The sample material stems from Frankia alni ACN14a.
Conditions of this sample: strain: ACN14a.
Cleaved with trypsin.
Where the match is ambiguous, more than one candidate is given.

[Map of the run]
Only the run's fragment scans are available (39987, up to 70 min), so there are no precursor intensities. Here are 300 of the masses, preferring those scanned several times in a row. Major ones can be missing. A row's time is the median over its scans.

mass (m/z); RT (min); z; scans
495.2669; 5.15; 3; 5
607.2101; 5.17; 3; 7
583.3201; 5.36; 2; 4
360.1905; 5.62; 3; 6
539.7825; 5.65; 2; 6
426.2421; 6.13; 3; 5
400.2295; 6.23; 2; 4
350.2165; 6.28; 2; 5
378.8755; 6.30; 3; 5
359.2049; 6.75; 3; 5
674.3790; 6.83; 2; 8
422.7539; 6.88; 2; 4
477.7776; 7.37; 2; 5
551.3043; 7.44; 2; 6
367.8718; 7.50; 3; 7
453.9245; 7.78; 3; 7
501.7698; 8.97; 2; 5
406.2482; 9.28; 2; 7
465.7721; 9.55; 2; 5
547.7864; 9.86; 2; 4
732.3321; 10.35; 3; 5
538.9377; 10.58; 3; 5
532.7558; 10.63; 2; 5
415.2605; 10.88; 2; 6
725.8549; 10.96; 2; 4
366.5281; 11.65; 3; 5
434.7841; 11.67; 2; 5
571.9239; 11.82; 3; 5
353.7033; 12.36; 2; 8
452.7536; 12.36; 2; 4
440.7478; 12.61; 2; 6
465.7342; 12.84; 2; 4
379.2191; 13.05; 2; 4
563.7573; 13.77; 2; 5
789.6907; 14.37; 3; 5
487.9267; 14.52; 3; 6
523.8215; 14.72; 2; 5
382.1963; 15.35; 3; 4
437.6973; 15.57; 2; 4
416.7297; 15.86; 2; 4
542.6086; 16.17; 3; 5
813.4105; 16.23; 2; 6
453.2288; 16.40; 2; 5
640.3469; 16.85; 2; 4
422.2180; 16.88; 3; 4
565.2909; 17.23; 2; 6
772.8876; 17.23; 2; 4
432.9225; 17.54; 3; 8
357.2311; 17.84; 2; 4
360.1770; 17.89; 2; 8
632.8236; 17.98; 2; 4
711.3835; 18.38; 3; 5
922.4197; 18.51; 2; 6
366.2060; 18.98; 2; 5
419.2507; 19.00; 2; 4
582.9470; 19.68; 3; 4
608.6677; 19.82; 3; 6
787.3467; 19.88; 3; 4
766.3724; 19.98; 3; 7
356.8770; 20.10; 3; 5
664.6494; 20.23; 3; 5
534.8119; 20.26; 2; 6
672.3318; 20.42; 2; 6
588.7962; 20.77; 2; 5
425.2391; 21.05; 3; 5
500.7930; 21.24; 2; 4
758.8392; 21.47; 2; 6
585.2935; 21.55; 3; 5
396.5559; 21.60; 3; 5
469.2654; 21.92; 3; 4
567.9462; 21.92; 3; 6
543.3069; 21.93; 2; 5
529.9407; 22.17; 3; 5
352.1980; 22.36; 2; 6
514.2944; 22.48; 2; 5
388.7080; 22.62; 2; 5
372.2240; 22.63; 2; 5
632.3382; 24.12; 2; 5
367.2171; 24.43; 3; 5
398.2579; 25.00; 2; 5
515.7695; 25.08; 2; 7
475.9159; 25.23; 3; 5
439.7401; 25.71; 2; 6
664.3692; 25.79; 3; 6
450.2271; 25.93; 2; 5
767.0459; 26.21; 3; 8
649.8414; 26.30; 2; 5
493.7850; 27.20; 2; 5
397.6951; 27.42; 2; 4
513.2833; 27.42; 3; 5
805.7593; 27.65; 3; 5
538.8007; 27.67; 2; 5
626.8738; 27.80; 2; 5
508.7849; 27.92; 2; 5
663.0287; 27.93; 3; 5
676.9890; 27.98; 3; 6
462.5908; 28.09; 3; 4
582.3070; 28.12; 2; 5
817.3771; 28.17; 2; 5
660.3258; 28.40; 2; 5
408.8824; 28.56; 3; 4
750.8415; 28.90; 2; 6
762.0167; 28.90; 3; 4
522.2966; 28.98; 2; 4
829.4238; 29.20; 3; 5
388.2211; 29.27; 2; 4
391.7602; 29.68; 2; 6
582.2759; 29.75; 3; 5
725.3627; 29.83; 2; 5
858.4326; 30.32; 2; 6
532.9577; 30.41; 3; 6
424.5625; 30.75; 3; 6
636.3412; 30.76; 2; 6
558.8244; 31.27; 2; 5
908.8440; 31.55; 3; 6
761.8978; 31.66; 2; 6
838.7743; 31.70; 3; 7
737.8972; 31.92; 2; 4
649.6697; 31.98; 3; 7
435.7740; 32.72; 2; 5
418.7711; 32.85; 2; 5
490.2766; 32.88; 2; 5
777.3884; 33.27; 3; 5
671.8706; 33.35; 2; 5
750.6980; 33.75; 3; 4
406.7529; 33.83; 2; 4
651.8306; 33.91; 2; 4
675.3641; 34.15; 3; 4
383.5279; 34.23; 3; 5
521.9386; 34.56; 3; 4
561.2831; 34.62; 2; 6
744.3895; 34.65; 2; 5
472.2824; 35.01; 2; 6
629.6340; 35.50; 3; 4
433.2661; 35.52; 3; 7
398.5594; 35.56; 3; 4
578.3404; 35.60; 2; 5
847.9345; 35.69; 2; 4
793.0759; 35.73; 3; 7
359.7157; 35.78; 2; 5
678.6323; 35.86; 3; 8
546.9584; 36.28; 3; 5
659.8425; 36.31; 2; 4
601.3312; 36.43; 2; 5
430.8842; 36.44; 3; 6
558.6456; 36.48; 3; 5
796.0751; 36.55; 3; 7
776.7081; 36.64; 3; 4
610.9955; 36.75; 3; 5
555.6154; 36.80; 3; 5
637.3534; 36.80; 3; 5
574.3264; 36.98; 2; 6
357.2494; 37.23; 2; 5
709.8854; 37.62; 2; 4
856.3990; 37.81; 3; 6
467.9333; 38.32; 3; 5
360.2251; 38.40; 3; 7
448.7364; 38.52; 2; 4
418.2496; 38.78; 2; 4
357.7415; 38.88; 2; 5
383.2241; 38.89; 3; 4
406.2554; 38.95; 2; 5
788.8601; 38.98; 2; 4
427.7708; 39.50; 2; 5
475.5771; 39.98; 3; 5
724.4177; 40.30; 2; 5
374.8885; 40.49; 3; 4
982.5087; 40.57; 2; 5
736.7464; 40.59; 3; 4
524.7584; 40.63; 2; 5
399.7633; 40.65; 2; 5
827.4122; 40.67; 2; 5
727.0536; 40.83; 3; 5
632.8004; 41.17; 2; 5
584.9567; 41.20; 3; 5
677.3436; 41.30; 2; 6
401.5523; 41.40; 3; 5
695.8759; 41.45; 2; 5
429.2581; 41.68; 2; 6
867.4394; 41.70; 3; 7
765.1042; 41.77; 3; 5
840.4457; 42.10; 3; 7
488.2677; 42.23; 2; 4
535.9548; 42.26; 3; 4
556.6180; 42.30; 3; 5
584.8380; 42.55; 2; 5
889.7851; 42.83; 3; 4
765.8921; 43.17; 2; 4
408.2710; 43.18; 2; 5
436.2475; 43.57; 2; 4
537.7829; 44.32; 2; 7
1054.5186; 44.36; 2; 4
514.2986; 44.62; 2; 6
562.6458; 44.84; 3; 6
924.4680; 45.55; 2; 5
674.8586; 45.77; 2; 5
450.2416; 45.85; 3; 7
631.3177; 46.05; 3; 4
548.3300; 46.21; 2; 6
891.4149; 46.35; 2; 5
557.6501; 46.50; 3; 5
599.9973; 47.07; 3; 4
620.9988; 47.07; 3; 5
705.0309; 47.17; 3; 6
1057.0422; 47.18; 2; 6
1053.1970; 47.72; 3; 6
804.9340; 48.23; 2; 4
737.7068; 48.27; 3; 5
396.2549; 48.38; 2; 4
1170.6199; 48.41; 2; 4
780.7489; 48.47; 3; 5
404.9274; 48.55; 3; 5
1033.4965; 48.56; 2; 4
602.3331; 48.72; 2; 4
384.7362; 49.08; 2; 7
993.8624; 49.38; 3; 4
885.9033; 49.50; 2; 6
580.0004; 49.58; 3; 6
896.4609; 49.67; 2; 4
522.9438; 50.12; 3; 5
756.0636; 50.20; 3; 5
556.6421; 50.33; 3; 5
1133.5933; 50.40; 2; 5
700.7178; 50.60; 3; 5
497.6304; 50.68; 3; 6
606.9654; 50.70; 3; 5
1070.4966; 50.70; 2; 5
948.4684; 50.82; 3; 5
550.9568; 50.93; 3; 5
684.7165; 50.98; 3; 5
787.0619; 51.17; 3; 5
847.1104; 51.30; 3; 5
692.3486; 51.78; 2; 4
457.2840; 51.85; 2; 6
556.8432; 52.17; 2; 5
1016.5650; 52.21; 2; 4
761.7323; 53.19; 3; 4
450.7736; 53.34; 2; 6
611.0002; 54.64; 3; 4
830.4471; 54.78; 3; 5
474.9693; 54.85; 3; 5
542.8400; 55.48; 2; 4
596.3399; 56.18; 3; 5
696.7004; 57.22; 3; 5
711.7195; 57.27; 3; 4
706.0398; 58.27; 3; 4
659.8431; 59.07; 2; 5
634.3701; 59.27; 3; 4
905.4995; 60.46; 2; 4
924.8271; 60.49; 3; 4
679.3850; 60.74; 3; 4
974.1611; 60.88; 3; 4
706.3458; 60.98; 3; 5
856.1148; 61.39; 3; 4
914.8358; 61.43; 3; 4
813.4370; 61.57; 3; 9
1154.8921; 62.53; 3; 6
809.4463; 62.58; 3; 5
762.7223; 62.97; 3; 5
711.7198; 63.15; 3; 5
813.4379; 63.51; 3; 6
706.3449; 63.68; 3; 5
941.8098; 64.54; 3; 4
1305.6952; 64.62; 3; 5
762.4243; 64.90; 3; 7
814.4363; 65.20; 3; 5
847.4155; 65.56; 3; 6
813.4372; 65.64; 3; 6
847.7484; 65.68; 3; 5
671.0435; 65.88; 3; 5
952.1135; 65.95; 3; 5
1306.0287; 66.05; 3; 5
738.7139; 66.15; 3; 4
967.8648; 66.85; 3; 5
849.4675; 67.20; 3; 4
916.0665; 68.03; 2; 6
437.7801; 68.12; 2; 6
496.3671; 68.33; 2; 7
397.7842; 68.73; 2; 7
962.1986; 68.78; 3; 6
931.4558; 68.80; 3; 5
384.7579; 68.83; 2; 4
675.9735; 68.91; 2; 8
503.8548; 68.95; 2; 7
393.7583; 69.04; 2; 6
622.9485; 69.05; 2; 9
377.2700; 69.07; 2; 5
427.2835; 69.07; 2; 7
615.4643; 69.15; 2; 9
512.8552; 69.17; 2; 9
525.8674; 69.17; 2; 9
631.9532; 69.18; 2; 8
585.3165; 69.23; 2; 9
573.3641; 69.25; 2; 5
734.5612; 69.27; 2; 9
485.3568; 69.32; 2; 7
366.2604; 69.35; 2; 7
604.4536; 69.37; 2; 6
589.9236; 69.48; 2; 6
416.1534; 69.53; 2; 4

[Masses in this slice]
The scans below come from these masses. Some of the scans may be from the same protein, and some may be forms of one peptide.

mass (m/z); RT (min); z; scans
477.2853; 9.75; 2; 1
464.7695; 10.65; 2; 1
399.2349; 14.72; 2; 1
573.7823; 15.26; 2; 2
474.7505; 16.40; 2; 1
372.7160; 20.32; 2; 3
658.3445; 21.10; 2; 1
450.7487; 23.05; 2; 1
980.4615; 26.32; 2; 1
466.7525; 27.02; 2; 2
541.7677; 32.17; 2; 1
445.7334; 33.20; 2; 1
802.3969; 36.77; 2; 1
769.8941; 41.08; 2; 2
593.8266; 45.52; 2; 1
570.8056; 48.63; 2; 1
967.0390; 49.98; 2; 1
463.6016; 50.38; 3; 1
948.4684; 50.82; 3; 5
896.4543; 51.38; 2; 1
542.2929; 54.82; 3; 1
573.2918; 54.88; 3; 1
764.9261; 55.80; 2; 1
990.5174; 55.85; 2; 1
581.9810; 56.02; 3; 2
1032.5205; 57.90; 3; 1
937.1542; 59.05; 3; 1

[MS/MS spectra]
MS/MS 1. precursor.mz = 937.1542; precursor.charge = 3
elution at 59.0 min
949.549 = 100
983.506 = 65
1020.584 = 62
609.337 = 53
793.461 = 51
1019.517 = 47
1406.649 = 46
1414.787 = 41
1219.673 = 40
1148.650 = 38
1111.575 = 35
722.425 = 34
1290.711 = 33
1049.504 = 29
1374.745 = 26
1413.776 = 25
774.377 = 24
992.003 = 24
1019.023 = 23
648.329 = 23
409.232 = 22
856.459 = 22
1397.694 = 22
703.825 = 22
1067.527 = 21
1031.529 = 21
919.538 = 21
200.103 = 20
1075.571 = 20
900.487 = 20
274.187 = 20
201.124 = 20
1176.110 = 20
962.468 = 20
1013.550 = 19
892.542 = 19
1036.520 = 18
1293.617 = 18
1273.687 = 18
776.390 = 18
Annotation:
  609.337 y5
  722.425 y6
  793.461 y7
  892.542 y8
  949.549 y9
  1020.584 y10
  1148.650 y11
  1219.673 y12
  1290.711 y13
  648.329 b6
  776.390 b8
  962.468 b10
  1049.504 b11
  1406.649 b14
  703.825 b14^2
  1273.687 y13-NH3
  200.103 internal AQ
  201.124 internal SL
Hits:
- KAFETAGADASLEDIAAQAGVAIGTLYR, probability 99%

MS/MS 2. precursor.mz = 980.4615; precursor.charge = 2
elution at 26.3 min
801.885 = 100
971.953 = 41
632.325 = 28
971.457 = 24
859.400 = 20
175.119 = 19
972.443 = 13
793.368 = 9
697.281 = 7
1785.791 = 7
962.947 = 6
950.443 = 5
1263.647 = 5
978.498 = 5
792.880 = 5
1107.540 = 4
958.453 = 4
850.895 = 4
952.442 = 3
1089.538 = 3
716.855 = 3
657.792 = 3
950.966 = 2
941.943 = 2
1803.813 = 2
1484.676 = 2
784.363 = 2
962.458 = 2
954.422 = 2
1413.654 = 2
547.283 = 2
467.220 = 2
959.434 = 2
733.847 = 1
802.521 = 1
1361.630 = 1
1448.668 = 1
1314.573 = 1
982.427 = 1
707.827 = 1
Annotation:
  175.119 y1
  547.283 y5
  978.498 y9
  1107.540 y10
  1263.647 y11
  632.325 y11^2
  801.885 y14^2
  859.400 y15^2
  697.281 b6
  982.427 b8
  1314.573 b11
  657.792 b11^2
  1413.654 b12
  1484.676 b13
  793.368 b14^2
  1785.791 b16
  1089.538 y10-H2O
  1361.630 y12-NH3
  1448.668 y13-NH3
  792.880 y14-H2O^2
  850.895 y15-NH3^2
  733.847 b13-H2O^2
  784.363 b14-H2O^2
  971.457 parent-H2O^2
  971.953 parent-NH3^2
Hits:
- LEDHSDREAFNVATAER, probability 99%

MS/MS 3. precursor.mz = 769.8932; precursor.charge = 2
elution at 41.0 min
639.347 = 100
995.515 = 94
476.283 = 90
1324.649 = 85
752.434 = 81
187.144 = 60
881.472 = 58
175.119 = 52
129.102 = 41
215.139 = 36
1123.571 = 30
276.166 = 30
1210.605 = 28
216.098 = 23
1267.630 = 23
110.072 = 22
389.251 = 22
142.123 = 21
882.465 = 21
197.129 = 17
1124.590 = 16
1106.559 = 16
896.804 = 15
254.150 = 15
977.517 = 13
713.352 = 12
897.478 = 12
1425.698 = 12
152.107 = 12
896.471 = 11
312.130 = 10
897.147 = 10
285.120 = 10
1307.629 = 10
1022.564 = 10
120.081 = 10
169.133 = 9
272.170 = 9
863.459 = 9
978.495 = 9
Annotation:
  175.119 y1
  276.166 y2
  389.251 y3
  476.283 y4
  639.347 y5
  752.434 y6
  881.472 y7
  995.515 y8
  1123.571 y9
  1210.605 y10
  1267.630 y11
  1324.649 y12
  1425.698 y13
  713.352 y13^2
  215.139 b2
  863.459 y7-H2O
  978.495 y8-NH3
  1307.629 y12-NH3
  197.129 b2-H2O
  254.150 b3-H2O
  187.144 a2
  216.098 internal SQ
Hits:
- LTGGSQNELYSLTR, probability 99%

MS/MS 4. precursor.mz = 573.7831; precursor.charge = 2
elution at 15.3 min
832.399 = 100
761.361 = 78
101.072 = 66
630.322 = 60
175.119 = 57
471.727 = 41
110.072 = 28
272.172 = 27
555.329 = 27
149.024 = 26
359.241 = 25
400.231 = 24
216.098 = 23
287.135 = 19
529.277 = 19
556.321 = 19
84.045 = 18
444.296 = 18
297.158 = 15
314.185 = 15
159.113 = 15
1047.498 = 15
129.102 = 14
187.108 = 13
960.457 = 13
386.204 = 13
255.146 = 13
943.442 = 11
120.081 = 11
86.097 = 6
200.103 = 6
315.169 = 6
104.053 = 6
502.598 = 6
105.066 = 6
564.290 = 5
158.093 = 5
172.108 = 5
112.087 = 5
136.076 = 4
Annotation:
  175.119 y1
  272.172 y2
  400.231 y3
  529.277 y4
  630.322 y5
  761.361 y6
  832.399 y7
  960.457 y8
  1047.498 y9
  187.108 b2
  315.169 b3
  386.204 b4
  158.093 y1-NH3
  255.146 y2-NH3
  471.727 y8-H2O^2
  297.158 b3-H2O
  159.113 a2
  172.108 internal QA-CO
  200.103 internal QA
  216.098 internal SQ
  287.135 internal SQA
  84.045 immonium E-H2O
  101.072 immonium Q
  104.053 immonium M
  112.087 immonium R-NH3
Hits:
- VSQAMTEQPR, probability 99%

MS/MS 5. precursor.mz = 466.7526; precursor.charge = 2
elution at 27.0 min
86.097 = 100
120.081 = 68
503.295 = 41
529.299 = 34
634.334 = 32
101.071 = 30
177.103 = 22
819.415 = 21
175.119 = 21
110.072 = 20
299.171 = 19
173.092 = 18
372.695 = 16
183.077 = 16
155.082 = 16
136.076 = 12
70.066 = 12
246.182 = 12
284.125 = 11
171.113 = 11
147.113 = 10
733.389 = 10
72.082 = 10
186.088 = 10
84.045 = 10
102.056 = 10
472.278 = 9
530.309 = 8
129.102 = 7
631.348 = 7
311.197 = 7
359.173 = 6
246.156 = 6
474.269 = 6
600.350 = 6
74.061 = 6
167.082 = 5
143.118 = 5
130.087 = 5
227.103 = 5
Annotation:
  175.119 y1
  246.156 y2
  503.295 y5
  634.334 y6
  819.415 y8
  171.113 b2
  299.171 b3
  372.695 y7-H2O^2
  143.118 a2
  84.045 immonium Q-NH3
  86.097 immonium L/I
  101.071 immonium Q
Hits:
- IGQMGSLAR, probability 99%

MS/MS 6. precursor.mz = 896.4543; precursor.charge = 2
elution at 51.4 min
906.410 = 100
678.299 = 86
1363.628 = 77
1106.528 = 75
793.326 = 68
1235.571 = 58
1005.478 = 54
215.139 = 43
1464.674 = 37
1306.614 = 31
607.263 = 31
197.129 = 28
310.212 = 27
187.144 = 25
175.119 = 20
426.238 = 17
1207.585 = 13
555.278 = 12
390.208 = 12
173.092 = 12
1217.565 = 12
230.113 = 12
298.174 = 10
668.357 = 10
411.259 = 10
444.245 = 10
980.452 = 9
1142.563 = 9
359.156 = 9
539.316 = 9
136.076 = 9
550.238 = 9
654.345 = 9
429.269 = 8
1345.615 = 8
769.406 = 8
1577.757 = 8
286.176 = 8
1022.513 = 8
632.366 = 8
Annotation:
  175.119 y1
  390.208 y4
  550.238 y5
  607.263 y6
  678.299 y7
  793.326 y8
  906.410 y9
  1005.478 y10
  1106.528 y11
  1235.571 y12
  1306.614 y13
  1363.628 y14
  1464.674 y15
  1577.757 y16
  215.139 b2
  429.269 b4
  1217.565 y12-H2O
  1345.615 y14-H2O
  197.129 b2-H2O
  310.212 b3-H2O
  411.259 b4-H2O
  539.316 b6-H2O
  668.357 b7-H2O
  769.406 b8-H2O
  187.144 a2
  230.113 internal TGA
  359.156 internal TGAE
Hits:
- LTLTGAETVLDAGC[+57.0215]GTGR, probability 90%

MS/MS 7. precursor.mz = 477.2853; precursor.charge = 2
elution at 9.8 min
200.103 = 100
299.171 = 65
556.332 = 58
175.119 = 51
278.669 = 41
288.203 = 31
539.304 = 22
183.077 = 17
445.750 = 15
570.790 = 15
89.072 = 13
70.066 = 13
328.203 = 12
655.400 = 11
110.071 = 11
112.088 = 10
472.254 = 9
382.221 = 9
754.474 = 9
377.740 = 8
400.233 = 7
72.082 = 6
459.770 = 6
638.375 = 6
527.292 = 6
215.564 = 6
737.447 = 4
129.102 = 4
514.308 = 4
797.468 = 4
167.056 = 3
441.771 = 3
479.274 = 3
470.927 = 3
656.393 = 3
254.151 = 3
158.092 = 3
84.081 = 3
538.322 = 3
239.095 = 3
Annotation:
  175.119 y1
  556.332 y5
  278.669 y5^2
  655.400 y6
  328.203 y6^2
  754.474 y7
  377.740 y7^2
  441.771 y8^2
  200.103 b2
  299.171 b3
  158.092 y1-NH3
  539.304 y5-NH3
  638.375 y6-NH3
  737.447 y7-NH3
  183.077 b2-NH3
  382.221 internal PAGR
  70.066 immonium P
  72.082 immonium V
  112.088 immonium R-NH3
Hits:
- AQVVPAGRR, probability 99%

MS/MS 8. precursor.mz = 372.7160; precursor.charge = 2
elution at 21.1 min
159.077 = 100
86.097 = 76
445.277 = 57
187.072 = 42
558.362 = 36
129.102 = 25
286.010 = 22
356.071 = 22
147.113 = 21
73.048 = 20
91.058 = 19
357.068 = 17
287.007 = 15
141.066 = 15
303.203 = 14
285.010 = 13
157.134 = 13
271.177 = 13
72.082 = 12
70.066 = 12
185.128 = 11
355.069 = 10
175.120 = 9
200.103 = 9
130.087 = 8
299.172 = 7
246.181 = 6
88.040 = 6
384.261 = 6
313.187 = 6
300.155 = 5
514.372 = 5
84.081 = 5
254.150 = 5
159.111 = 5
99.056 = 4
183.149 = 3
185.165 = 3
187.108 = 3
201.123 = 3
Annotation:
  147.113 y1
  246.181 y2
  303.203 y3
  445.277 y5
  558.362 y6
  187.072 b2
  300.155 b3
  129.102 y1-H2O
  130.087 y1-NH3
  88.040 a1
  159.077 a2
  157.134 internal AL-CO
  185.128 internal AL
  200.103 internal AAG
  299.172 internal AAGV
  313.187 internal LAAG
  72.082 immonium V
  84.081 immonium K-NH3
  86.097 immonium L/I
Hits:
- DALAAGVK, probability 99%

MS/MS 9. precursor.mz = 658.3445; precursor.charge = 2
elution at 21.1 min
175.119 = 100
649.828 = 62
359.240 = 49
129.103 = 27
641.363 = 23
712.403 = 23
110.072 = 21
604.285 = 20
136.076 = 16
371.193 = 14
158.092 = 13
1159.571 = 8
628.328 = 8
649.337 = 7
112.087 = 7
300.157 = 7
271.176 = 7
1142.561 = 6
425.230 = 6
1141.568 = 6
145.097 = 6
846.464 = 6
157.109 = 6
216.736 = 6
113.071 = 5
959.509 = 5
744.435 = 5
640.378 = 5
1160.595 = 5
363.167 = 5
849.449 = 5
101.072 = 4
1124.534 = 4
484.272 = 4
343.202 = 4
Annotation:
  175.119 y1
  604.285 y4
  959.509 y7
  1159.571 y9
  712.403 b6
  849.449 b7
  425.230 b7^2
  1141.568 b9
  157.109 y1-H2O
  158.092 y1-NH3
  1142.561 y9-NH3
  1124.534 b9-NH3
  649.337 parent-H2O^2
  649.828 parent-NH3^2
  110.072 immonium H
  112.087 immonium R-NH3
  136.076 immonium Y
Hits:
- RAELLEHYER, probability 98%

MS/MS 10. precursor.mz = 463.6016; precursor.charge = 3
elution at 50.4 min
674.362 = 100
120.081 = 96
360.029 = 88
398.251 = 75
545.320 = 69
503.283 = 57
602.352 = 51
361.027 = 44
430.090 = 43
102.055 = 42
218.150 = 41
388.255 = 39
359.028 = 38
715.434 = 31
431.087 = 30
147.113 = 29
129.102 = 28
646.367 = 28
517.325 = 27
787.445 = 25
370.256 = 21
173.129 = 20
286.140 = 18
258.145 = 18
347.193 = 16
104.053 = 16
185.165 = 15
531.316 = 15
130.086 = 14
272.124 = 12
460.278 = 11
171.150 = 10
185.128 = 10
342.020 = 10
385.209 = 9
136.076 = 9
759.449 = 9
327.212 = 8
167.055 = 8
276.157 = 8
Annotation:
  147.113 y1
  218.150 y2
  388.255 y4
  503.283 y5
  602.352 y6
  715.434 y7
  327.212 b3
  398.251 b4
  545.320 b5
  674.362 b6
  787.445 b7
  129.102 y1-H2O
  130.086 y1-NH3
  370.256 a4
  517.325 a5
  646.367 a6
  759.449 a7
  185.128 internal LA
  272.124 internal VDG
  286.140 internal DGI
  385.209 internal LVDG
  102.055 immonium E
  120.081 immonium F
Hits:
- RGLAFELVDGIAK, probability 99%

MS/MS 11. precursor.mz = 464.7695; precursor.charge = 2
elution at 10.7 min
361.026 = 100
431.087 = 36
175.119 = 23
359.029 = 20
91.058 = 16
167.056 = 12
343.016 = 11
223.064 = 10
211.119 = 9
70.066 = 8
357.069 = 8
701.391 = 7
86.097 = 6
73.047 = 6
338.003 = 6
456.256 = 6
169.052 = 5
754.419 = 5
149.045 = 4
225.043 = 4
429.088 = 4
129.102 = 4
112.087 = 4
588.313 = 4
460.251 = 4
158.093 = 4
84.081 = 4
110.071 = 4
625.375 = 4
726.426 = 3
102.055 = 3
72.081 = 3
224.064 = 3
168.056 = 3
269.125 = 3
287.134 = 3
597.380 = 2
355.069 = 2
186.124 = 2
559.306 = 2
Annotation:
  175.119 y1
  460.251 y4
  588.313 y5
  701.391 y6
  625.375 b6
  754.419 b7
  158.093 y1-NH3
  287.134 y2-NH3
  211.119 b2-NH3
  597.380 a6
  726.426 a7
  456.256 parent-NH3^2
  72.081 immonium V
  86.097 immonium L/I
  102.055 immonium E
  112.087 immonium R-NH3
Hits:
- ARIQGVER, probability 99%

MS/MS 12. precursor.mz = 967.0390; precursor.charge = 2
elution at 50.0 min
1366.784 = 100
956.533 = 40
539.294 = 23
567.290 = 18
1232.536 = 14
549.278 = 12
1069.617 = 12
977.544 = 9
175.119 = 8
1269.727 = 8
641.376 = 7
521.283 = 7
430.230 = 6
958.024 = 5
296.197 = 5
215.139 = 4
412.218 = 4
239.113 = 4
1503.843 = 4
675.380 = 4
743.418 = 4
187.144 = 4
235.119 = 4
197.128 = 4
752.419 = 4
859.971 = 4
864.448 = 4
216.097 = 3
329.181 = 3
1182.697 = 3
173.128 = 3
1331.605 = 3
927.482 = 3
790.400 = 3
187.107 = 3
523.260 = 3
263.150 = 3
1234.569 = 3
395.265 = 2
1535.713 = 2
Annotation:
  175.119 y1
  641.376 y7
  956.533 y10
  1069.617 y11
  1182.697 y12
  1269.727 y13
  1366.784 y14
  1503.843 y15
  752.419 y15^2
  859.971 y17^2
  215.139 b2
  329.181 b3
  430.230 b4
  567.290 b5
  864.448 b8
  977.544 b9
  675.380 y14-NH3^2
  743.418 y15-H2O^2
  197.128 b2-H2O
  412.218 b4-H2O
  549.278 b5-H2O
  187.144 a2
  539.294 a5
  958.024 parent-H2O^2
  216.097 internal NT
  235.119 internal HP
  239.113 internal TH
  395.265 internal LLPA
Hits:
- TINTHPSLLPAFPGAAAVR, probability 99%

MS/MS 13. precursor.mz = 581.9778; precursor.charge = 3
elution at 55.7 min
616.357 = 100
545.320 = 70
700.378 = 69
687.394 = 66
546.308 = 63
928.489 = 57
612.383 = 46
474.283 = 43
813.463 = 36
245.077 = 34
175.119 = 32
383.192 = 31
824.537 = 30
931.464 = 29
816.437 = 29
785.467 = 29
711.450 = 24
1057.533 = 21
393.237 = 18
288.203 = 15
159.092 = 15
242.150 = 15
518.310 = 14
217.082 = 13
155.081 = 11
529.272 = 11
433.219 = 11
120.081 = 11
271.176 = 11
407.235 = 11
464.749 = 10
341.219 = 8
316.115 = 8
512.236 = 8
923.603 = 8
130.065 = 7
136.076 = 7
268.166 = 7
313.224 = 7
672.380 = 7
Annotation:
  175.119 y1
  288.203 y2
  474.283 y3
  545.320 y4
  616.357 y5
  687.394 y6
  816.437 y7
  931.464 y8
  433.219 b3
  546.308 b4
  700.378 b6
  813.463 b7
  407.235 b7^2
  928.489 b8
  464.749 b8^2
  1057.533 b9
  529.272 b9^2
  271.176 y2-NH3
  518.310 a4
  672.380 a6
  785.467 a7
  155.081 internal PG
  217.082 internal DE-CO
  245.077 internal DE
  268.166 internal LPG
  316.115 internal DEA
  383.192 internal PGLD
  512.236 internal PGLDE
  120.081 immonium F
  159.092 immonium W
Hits:
- FRELPGLDEAAAWLR, probability 99%
Further peaks fit a co-eluting peptide: AGLVLVPINIR [z=2] - b3 242.150, b4 341.219, y5 612.383, y6 711.450, y7 824.537, y8 923.603

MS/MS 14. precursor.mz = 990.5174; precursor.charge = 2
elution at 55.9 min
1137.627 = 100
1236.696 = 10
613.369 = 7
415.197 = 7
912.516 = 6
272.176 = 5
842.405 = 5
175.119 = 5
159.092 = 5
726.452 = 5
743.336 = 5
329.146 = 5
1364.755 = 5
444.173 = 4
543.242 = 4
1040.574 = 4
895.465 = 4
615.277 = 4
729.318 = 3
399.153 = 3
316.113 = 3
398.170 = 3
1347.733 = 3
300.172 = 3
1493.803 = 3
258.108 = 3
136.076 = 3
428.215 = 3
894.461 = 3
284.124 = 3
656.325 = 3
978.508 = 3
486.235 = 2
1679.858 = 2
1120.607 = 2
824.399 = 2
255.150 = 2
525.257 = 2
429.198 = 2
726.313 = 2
Annotation:
  175.119 y1
  613.369 y5
  726.452 y6
  912.516 y8
  1040.574 y10
  1137.627 y11
  1236.696 y12
  1364.755 y13
  1493.803 y14
  1679.858 y16
  300.172 b2
  415.197 b3
  486.235 b4
  615.277 b5
  743.336 b6
  842.405 b7
  1120.607 y11-NH3
  1347.733 y13-NH3
  726.313 b6-NH3
  824.399 b7-H2O
  272.176 a2
  258.108 internal EQ
  316.113 internal DAE
  329.146 internal AEQ
  428.215 internal AEQV
  429.198 internal LDAE
  444.173 internal DAEQ
  159.092 immonium W
Hits:
- WLDAEQVPGAGELPVIER via the M+1 peak, probability 99%

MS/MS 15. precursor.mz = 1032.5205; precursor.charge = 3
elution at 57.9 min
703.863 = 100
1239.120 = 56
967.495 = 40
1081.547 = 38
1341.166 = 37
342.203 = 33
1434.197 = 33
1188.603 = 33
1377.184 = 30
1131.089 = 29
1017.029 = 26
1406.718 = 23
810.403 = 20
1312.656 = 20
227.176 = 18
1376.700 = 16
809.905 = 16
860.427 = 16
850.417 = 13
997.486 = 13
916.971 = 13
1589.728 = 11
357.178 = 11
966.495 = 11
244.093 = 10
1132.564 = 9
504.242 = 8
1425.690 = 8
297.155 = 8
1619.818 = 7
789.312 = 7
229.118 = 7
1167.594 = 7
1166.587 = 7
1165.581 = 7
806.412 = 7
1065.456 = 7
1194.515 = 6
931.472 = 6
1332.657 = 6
Annotation:
  806.412 y6
  1406.718 y11
  703.863 y11^2
  809.905 y13^2
  860.427 y14^2
  916.971 y15^2
  967.495 y16^2
  1017.029 y17^2
  1081.547 y18^2
  1131.089 y19^2
  1188.603 y20^2
  1239.120 y21^2
  1312.656 y22^2
  1341.166 y23^2
  1434.197 y25^2
  227.176 b2
  342.203 b3
  1332.657 y23-NH3^2
  1425.690 y25-NH3^2
  229.118 internal LD
  244.093 internal DAG
  357.178 internal EQV
  504.242 internal FEQV
  810.403 y13^2 13C
Hits:
- LLDAGFTDVEVTLTPDPARFEQVEQFR via the M+2 peak, probability 99%

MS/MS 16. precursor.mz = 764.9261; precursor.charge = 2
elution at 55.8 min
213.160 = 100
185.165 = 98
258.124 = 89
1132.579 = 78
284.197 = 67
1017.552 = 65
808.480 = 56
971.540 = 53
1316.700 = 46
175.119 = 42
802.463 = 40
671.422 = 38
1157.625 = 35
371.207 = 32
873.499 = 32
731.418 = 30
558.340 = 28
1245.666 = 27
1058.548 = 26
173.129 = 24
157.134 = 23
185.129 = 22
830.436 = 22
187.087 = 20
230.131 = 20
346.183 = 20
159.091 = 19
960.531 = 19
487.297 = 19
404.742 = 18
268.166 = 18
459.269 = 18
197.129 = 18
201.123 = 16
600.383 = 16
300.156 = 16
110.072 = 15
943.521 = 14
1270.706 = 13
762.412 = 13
Annotation:
  175.119 y1
  487.297 y4
  600.383 y5
  731.418 y6
  802.463 y7
  873.499 y8
  960.531 y9
  1017.552 y10
  1132.579 y11
  1245.666 y12
  1316.700 y13
  213.160 b2
  284.197 b3
  185.165 a2
  157.134 internal IA-CO
  185.129 internal IA
  300.156 internal ALD
Hits:
- VIALDGSAAMLAQLR, probability 99%

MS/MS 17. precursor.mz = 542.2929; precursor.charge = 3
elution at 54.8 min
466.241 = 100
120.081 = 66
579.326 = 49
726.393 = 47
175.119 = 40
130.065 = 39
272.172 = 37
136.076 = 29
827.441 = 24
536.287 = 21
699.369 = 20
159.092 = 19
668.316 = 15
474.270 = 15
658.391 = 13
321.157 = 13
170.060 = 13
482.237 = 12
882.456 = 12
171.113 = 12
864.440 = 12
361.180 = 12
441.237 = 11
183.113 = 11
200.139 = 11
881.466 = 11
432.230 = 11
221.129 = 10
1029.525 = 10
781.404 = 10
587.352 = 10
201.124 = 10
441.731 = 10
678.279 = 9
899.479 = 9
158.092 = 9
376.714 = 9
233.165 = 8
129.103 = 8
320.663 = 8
Annotation:
  175.119 y1
  466.241 y4
  579.326 y5
  726.393 y6
  827.441 y7
  699.369 y11^2
  899.479 b7
  158.092 y1-NH3
  321.157 y2-NH3
  482.237 b4-NH3
  668.316 b5-NH3
  781.404 b6-NH3
  881.466 b7-H2O
  882.456 b7-NH3
  441.237 b7-H2O^2
  441.731 b7-NH3^2
  1029.525 b8-NH3
  200.139 a2
  536.287 parent-H2O^3
  120.081 immonium F
  136.076 immonium Y
  159.092 immonium W
Hits:
- QVDRWLTFLGAYR, probability 99%
Further peaks fit a co-eluting peptide: IGAHLAYLQALLGER [z=3] - b2 171.113, y3 361.180, y4 474.270, y5 587.352, y6 658.391

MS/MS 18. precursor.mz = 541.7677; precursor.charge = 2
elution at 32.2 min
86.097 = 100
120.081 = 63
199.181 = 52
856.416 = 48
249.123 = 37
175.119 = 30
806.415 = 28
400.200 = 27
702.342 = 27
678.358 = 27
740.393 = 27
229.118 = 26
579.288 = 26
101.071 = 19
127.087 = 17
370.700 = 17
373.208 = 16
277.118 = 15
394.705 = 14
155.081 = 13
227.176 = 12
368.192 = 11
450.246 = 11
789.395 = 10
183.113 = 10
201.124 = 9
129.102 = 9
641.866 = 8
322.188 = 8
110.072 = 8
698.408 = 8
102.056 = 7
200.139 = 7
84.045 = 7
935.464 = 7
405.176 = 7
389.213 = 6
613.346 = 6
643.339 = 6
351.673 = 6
Annotation:
  175.119 y1
  322.188 y2
  450.246 y3
  579.288 y4
  678.358 y5
  806.415 y6
  935.464 y7
  277.118 b2
  405.176 b3
  789.395 y6-NH3
  394.705 y6-H2O^2
  249.123 a2
  84.045 immonium E-H2O
  101.071 immonium Q
  102.056 immonium E
  120.081 immonium F
Hits:
- FEQVEQFR, probability 99%

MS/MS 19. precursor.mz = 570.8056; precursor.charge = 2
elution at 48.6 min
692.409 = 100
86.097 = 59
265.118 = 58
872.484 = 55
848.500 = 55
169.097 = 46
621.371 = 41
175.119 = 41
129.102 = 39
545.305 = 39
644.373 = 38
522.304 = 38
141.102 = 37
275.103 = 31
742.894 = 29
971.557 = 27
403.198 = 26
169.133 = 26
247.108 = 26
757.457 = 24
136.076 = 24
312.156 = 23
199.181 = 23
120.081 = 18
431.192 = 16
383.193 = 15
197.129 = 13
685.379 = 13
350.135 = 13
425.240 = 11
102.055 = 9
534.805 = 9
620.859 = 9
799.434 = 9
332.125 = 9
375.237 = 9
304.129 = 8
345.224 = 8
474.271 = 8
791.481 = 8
Annotation:
  175.119 y1
  375.237 y3
  522.304 y4
  621.371 y5
  692.409 y6
  791.481 y7
  848.500 y8
  350.135 b3
  275.103 b2-H2O
  332.125 b3-H2O
  431.192 b4-H2O
  102.055 a1
  265.118 a2
  120.081 immonium F
  136.076 immonium Y
Hits:
- EYGVAVFTVR, probability 99%
Further peaks fit a co-eluting peptide: APVDLVAEVAR [z=2] - b2 169.097, y3 345.224, b4 383.193, y4 474.271, y5 545.305, y6 644.373, y7 757.457, y8 872.484, y9 971.557

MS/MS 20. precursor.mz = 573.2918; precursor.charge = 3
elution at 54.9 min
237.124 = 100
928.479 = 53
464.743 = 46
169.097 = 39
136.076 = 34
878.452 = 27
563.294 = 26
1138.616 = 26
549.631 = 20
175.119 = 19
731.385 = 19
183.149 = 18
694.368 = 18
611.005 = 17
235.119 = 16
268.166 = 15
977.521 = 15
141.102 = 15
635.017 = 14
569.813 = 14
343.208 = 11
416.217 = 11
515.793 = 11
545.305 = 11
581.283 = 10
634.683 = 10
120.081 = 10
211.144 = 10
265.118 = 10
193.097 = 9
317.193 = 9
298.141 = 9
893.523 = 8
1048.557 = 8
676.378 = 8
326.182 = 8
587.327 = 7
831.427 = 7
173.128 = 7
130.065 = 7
Annotation:
  175.119 y1
  581.283 y4
  694.368 y5
  831.427 y6
  416.217 y6^2
  928.479 y7
  464.743 y7^2
  1138.616 y9
  569.813 y9^2
  265.118 b2
  237.124 a2
  183.149 internal LP-CO
  211.144 internal LP
  235.119 internal PH
  136.076 immonium Y
Hits:
- TYDSLPLPHLYWGR, probability 90%

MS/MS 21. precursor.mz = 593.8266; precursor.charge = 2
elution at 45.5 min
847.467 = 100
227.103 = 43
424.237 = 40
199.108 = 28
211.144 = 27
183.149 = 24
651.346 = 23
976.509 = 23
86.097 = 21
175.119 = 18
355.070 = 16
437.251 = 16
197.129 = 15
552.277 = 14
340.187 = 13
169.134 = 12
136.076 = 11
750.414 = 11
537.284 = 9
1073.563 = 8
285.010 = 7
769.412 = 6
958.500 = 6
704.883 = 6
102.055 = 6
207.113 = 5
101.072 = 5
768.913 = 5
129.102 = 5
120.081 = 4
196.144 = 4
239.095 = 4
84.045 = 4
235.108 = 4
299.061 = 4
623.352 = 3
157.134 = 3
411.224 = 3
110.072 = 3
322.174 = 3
Annotation:
  175.119 y1
  437.251 y3
  552.277 y4
  651.346 y5
  847.467 y7
  424.237 y7^2
  976.509 y8
  1073.563 y9
  537.284 y9^2
  211.144 b2
  340.187 b3
  958.500 y8-H2O
  322.174 b3-H2O
  183.149 a2
  169.134 internal PV-CO
  197.129 internal PV
  199.108 internal PE-CO
  227.103 internal PE
  411.224 internal PVVD
  84.045 immonium E-H2O
  86.097 immonium L/I
  102.055 immonium E
  136.076 immonium Y
Hits:
- LPEPVVDYVR, probability 99%

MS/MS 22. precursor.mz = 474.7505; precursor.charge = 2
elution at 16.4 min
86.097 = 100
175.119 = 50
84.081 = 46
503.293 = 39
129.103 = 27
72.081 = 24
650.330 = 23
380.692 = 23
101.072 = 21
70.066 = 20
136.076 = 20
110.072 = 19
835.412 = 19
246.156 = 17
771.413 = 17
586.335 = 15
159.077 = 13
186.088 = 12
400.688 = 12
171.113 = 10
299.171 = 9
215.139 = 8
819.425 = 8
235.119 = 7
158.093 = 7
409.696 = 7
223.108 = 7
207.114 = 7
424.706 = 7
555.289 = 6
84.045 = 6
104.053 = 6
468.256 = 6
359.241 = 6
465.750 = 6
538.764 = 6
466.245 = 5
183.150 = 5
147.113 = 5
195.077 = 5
Compared with scan 5, this peptide measures about 16.00 Da heavier. Recurring here: that scan's b2, b3, y1, y2 and y5. Moved by the same mass: that scan's y6 to 650.330, y8 to 835.412.
Annotation:
  175.119 y1
  246.156 y2
  359.241 y3
  503.293 y5
  650.330 y6
  835.412 y8
  171.113 b2
  299.171 b3
  158.093 y1-NH3
  586.335 y6-CH4SO
  380.692 y7-H2O^2
  771.413 y8-CH4SO
  409.696 y8-NH3^2
  465.750 parent-H2O^2
  186.088 internal GQ
  84.045 immonium Q-NH3
  86.097 immonium L/I
  101.072 immonium Q
  104.053 immonium M
Hits:
- IGQM[+15.9949]GSLAR, probability 99%

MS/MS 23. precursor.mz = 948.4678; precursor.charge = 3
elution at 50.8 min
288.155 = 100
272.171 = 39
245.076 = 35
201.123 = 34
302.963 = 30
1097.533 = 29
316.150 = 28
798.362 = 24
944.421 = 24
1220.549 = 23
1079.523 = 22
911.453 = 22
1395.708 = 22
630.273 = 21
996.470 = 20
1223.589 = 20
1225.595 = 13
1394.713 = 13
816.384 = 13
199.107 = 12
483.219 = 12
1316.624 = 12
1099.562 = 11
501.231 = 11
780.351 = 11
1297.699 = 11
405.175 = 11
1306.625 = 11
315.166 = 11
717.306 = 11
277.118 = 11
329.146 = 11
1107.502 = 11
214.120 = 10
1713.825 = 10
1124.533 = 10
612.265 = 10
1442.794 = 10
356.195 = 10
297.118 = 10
Annotation: no assignments
Hits: unidentified

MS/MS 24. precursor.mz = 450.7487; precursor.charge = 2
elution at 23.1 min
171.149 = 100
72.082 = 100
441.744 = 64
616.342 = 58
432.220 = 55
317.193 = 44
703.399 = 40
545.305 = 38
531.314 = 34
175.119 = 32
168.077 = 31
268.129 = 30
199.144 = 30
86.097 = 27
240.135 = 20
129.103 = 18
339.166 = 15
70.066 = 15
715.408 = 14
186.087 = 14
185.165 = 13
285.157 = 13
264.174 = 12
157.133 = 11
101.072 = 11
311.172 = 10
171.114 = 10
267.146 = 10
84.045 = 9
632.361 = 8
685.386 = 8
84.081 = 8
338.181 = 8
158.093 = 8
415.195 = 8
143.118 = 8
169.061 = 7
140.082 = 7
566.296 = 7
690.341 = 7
Annotation:
  175.119 y1
  317.193 y3
  432.220 y4
  545.305 y5
  616.342 y6
  715.408 y7
  186.087 b2
  285.157 b3
  415.195 y4-NH3
  168.077 b2-H2O
  169.061 b2-NH3
  267.146 b3-H2O
  268.129 b3-NH3
  338.181 b4-H2O
  339.166 b4-NH3
  566.296 b6-H2O
  101.072 a1
  158.093 a2
  441.744 parent-H2O^2
  143.118 internal VA-CO
  171.114 internal VA
  72.082 immonium V
  84.045 immonium Q-NH3
  86.097 immonium L/I
Hits:
- QGVALDAAR, probability 99%

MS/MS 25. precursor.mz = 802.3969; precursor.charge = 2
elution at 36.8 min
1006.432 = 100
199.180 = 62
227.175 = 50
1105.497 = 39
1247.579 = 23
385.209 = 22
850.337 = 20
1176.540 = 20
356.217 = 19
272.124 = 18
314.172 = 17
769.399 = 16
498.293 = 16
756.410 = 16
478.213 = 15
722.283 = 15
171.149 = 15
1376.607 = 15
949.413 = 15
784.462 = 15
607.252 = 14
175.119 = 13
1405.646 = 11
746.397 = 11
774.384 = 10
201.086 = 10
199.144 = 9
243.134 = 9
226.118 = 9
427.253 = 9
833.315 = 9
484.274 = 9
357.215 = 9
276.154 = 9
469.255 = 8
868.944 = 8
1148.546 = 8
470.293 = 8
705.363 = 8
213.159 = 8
Annotation:
  276.154 y2
  478.213 y4
  607.252 y5
  722.283 y6
  850.337 y7
  949.413 y8
  1006.432 y9
  1105.497 y10
  1176.540 y11
  1247.579 y12
  1376.607 y13
  227.175 b2
  356.217 b3
  427.253 b4
  498.293 b5
  833.315 y7-NH3
  199.180 a2
  470.293 a5
  201.086 internal EA
  243.134 internal LE
  272.124 internal EAA
  314.172 internal LEA
  385.209 internal LEAA
Hits:
- LLEAAVGVQDESDEK via the M+1 peak, probability 99%

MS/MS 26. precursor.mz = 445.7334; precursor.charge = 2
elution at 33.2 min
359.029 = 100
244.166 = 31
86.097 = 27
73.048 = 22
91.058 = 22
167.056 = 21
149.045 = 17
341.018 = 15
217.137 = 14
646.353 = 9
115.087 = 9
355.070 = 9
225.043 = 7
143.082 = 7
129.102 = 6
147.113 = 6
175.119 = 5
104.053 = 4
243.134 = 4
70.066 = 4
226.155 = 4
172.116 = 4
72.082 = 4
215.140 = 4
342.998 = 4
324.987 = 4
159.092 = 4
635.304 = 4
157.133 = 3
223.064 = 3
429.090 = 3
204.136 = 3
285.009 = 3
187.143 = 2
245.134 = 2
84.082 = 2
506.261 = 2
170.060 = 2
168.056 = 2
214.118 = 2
Annotation:
  147.113 y1
  244.166 y2
  506.261 y4
  635.304 y5
  143.082 b2
  129.102 y1-H2O
  226.155 y2-H2O
  115.087 a2
  70.066 immonium P
  84.082 immonium K-NH3
  86.097 immonium L/I
Hits:
- AAIEFDPK, probability 99%

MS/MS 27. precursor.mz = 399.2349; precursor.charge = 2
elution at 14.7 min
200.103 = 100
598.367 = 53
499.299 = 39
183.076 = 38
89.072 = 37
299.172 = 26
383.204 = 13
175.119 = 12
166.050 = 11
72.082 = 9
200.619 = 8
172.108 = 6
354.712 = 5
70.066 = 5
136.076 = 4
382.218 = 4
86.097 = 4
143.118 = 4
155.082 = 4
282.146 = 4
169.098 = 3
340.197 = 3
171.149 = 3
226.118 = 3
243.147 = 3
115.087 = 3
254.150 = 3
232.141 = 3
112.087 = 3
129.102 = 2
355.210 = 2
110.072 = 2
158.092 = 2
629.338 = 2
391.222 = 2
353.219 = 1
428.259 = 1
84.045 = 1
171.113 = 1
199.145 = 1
Against scan 7, the neutral mass is about 156.10 Da lighter. Recurring here: that scan's b2, b3 and y1. Shifted by that mass, divided by the ion's charge: that scan's y5^2 to 200.619 (y4^2 here), y6 to 499.299 (y5 here), y7 to 598.367 (y6 here).
Annotation:
  175.119 y1
  232.141 y2
  200.619 y4^2
  499.299 y5
  598.367 y6
  200.103 b2
  299.172 b3
  158.092 y1-NH3
  382.218 y4-H2O
  383.204 y4-NH3
  183.076 b2-NH3
  282.146 b3-NH3
  172.108 a2
  169.098 internal PA
  171.149 internal VV-CO
  199.145 internal VV
  226.118 internal PAG
  70.066 immonium P
  72.082 immonium V
  84.045 immonium Q-NH3
  112.087 immonium R-NH3
Hits:
- AQVVPAGR, probability 99%

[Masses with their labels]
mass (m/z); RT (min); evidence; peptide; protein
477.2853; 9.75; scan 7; AQVVPAGRR; purN
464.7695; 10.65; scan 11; ARIQGVER; purN
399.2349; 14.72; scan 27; AQVVPAGR; purN
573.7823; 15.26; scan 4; VSQAMTEQPR; Uncharacterized protein (Q0RCB1)
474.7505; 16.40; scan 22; IGQM[+15.9949]GSLAR; Integral membrane protein (Q0RPJ6)
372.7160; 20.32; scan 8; DALAAGVK; purN
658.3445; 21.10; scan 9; RAELLEHYER; Phosphotransferase (Q0RJV8)
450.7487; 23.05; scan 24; QGVALDAAR; Phosphotransferase (Q0RJV8)
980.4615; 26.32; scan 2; LEDHSDREAFNVATAER; purN
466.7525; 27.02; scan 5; IGQMGSLAR; Integral membrane protein (Q0RPJ6)
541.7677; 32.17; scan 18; FEQVEQFR; Trans-aconitate 2-methyltransferase (Q0RKD2)
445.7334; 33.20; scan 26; AAIEFDPK; Integral membrane protein (Q0RPJ6)
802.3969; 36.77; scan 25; LLEAAVGVQDESDEK via the M+1 peak; Integral membrane protein (Q0RPJ6)
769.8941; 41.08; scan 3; LTGGSQNELYSLTR; Phosphotransferase (Q0RJV8)
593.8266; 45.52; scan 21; LPEPVVDYVR; Trans-aconitate 2-methyltransferase (Q0RKD2)
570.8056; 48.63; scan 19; EYGVAVFTVR; purN
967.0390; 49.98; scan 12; TINTHPSLLPAFPGAAAVR; purN
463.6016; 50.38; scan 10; RGLAFELVDGIAK; Phosphotransferase (Q0RJV8)
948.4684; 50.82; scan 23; unassigned; -
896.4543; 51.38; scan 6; LTLTGAETVLDAGC[+57.0215]GTGR; Trans-aconitate 2-methyltransferase (Q0RKD2)
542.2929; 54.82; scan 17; QVDRWLTFLGAYR; Phosphotransferase (Q0RJV8)
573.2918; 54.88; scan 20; TYDSLPLPHLYWGR; Trans-aconitate 2-methyltransferase (Q0RKD2)
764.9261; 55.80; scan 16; VIALDGSAAMLAQLR; Trans-aconitate 2-methyltransferase (Q0RKD2)
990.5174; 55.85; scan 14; WLDAEQVPGAGELPVIER via the M+1 peak; Phosphotransferase (Q0RJV8)
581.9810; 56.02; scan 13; FRELPGLDEAAAWLR; Phosphotransferase (Q0RJV8)
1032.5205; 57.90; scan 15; LLDAGFTDVEVTLTPDPARFEQVEQFR via the M+2 peak; Trans-aconitate 2-methyltransferase (Q0RKD2)
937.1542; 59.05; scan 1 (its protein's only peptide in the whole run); KAFETAGADASLEDIAAQAGVAIGTLYR; TetR-family transcriptional regulator (Q0RID1) (rests on one peptide)

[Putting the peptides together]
- Scans 2, 7, 8, 11, 12, 19 and 27: 7 peptides of Phosphoribosylglycinamide formyltransferase (purN, Q0RRJ5). These scans cover residues 50-76, 104-130, 167-174 and 190-198 of its 223 residues.
- Scans 3, 9, 10, 13, 14, 17 and 24: 7 peptides of Phosphotransferase (FRAAL3559, Q0RJV8). These scans cover residues 10-18, 22-53, 136-148, 172-199 and 275-284 of its 351 residues.
- Scans 5, 22, 25 and 26: 3 peptides of Integral membrane protein (FRAAL1885, Q0RPJ6). These scans cover residues 102-116, 199-207 and 235-242 of its 287 residues.
- Scans 6, 15, 16, 18, 20 and 21: 6 peptides of Trans-aconitate 2-methyltransferase (FRAAL3382, Q0RKD2). These scans cover residues 9-22, 28-45, 59-73, 172-198 and 229-238 of its 248 residues.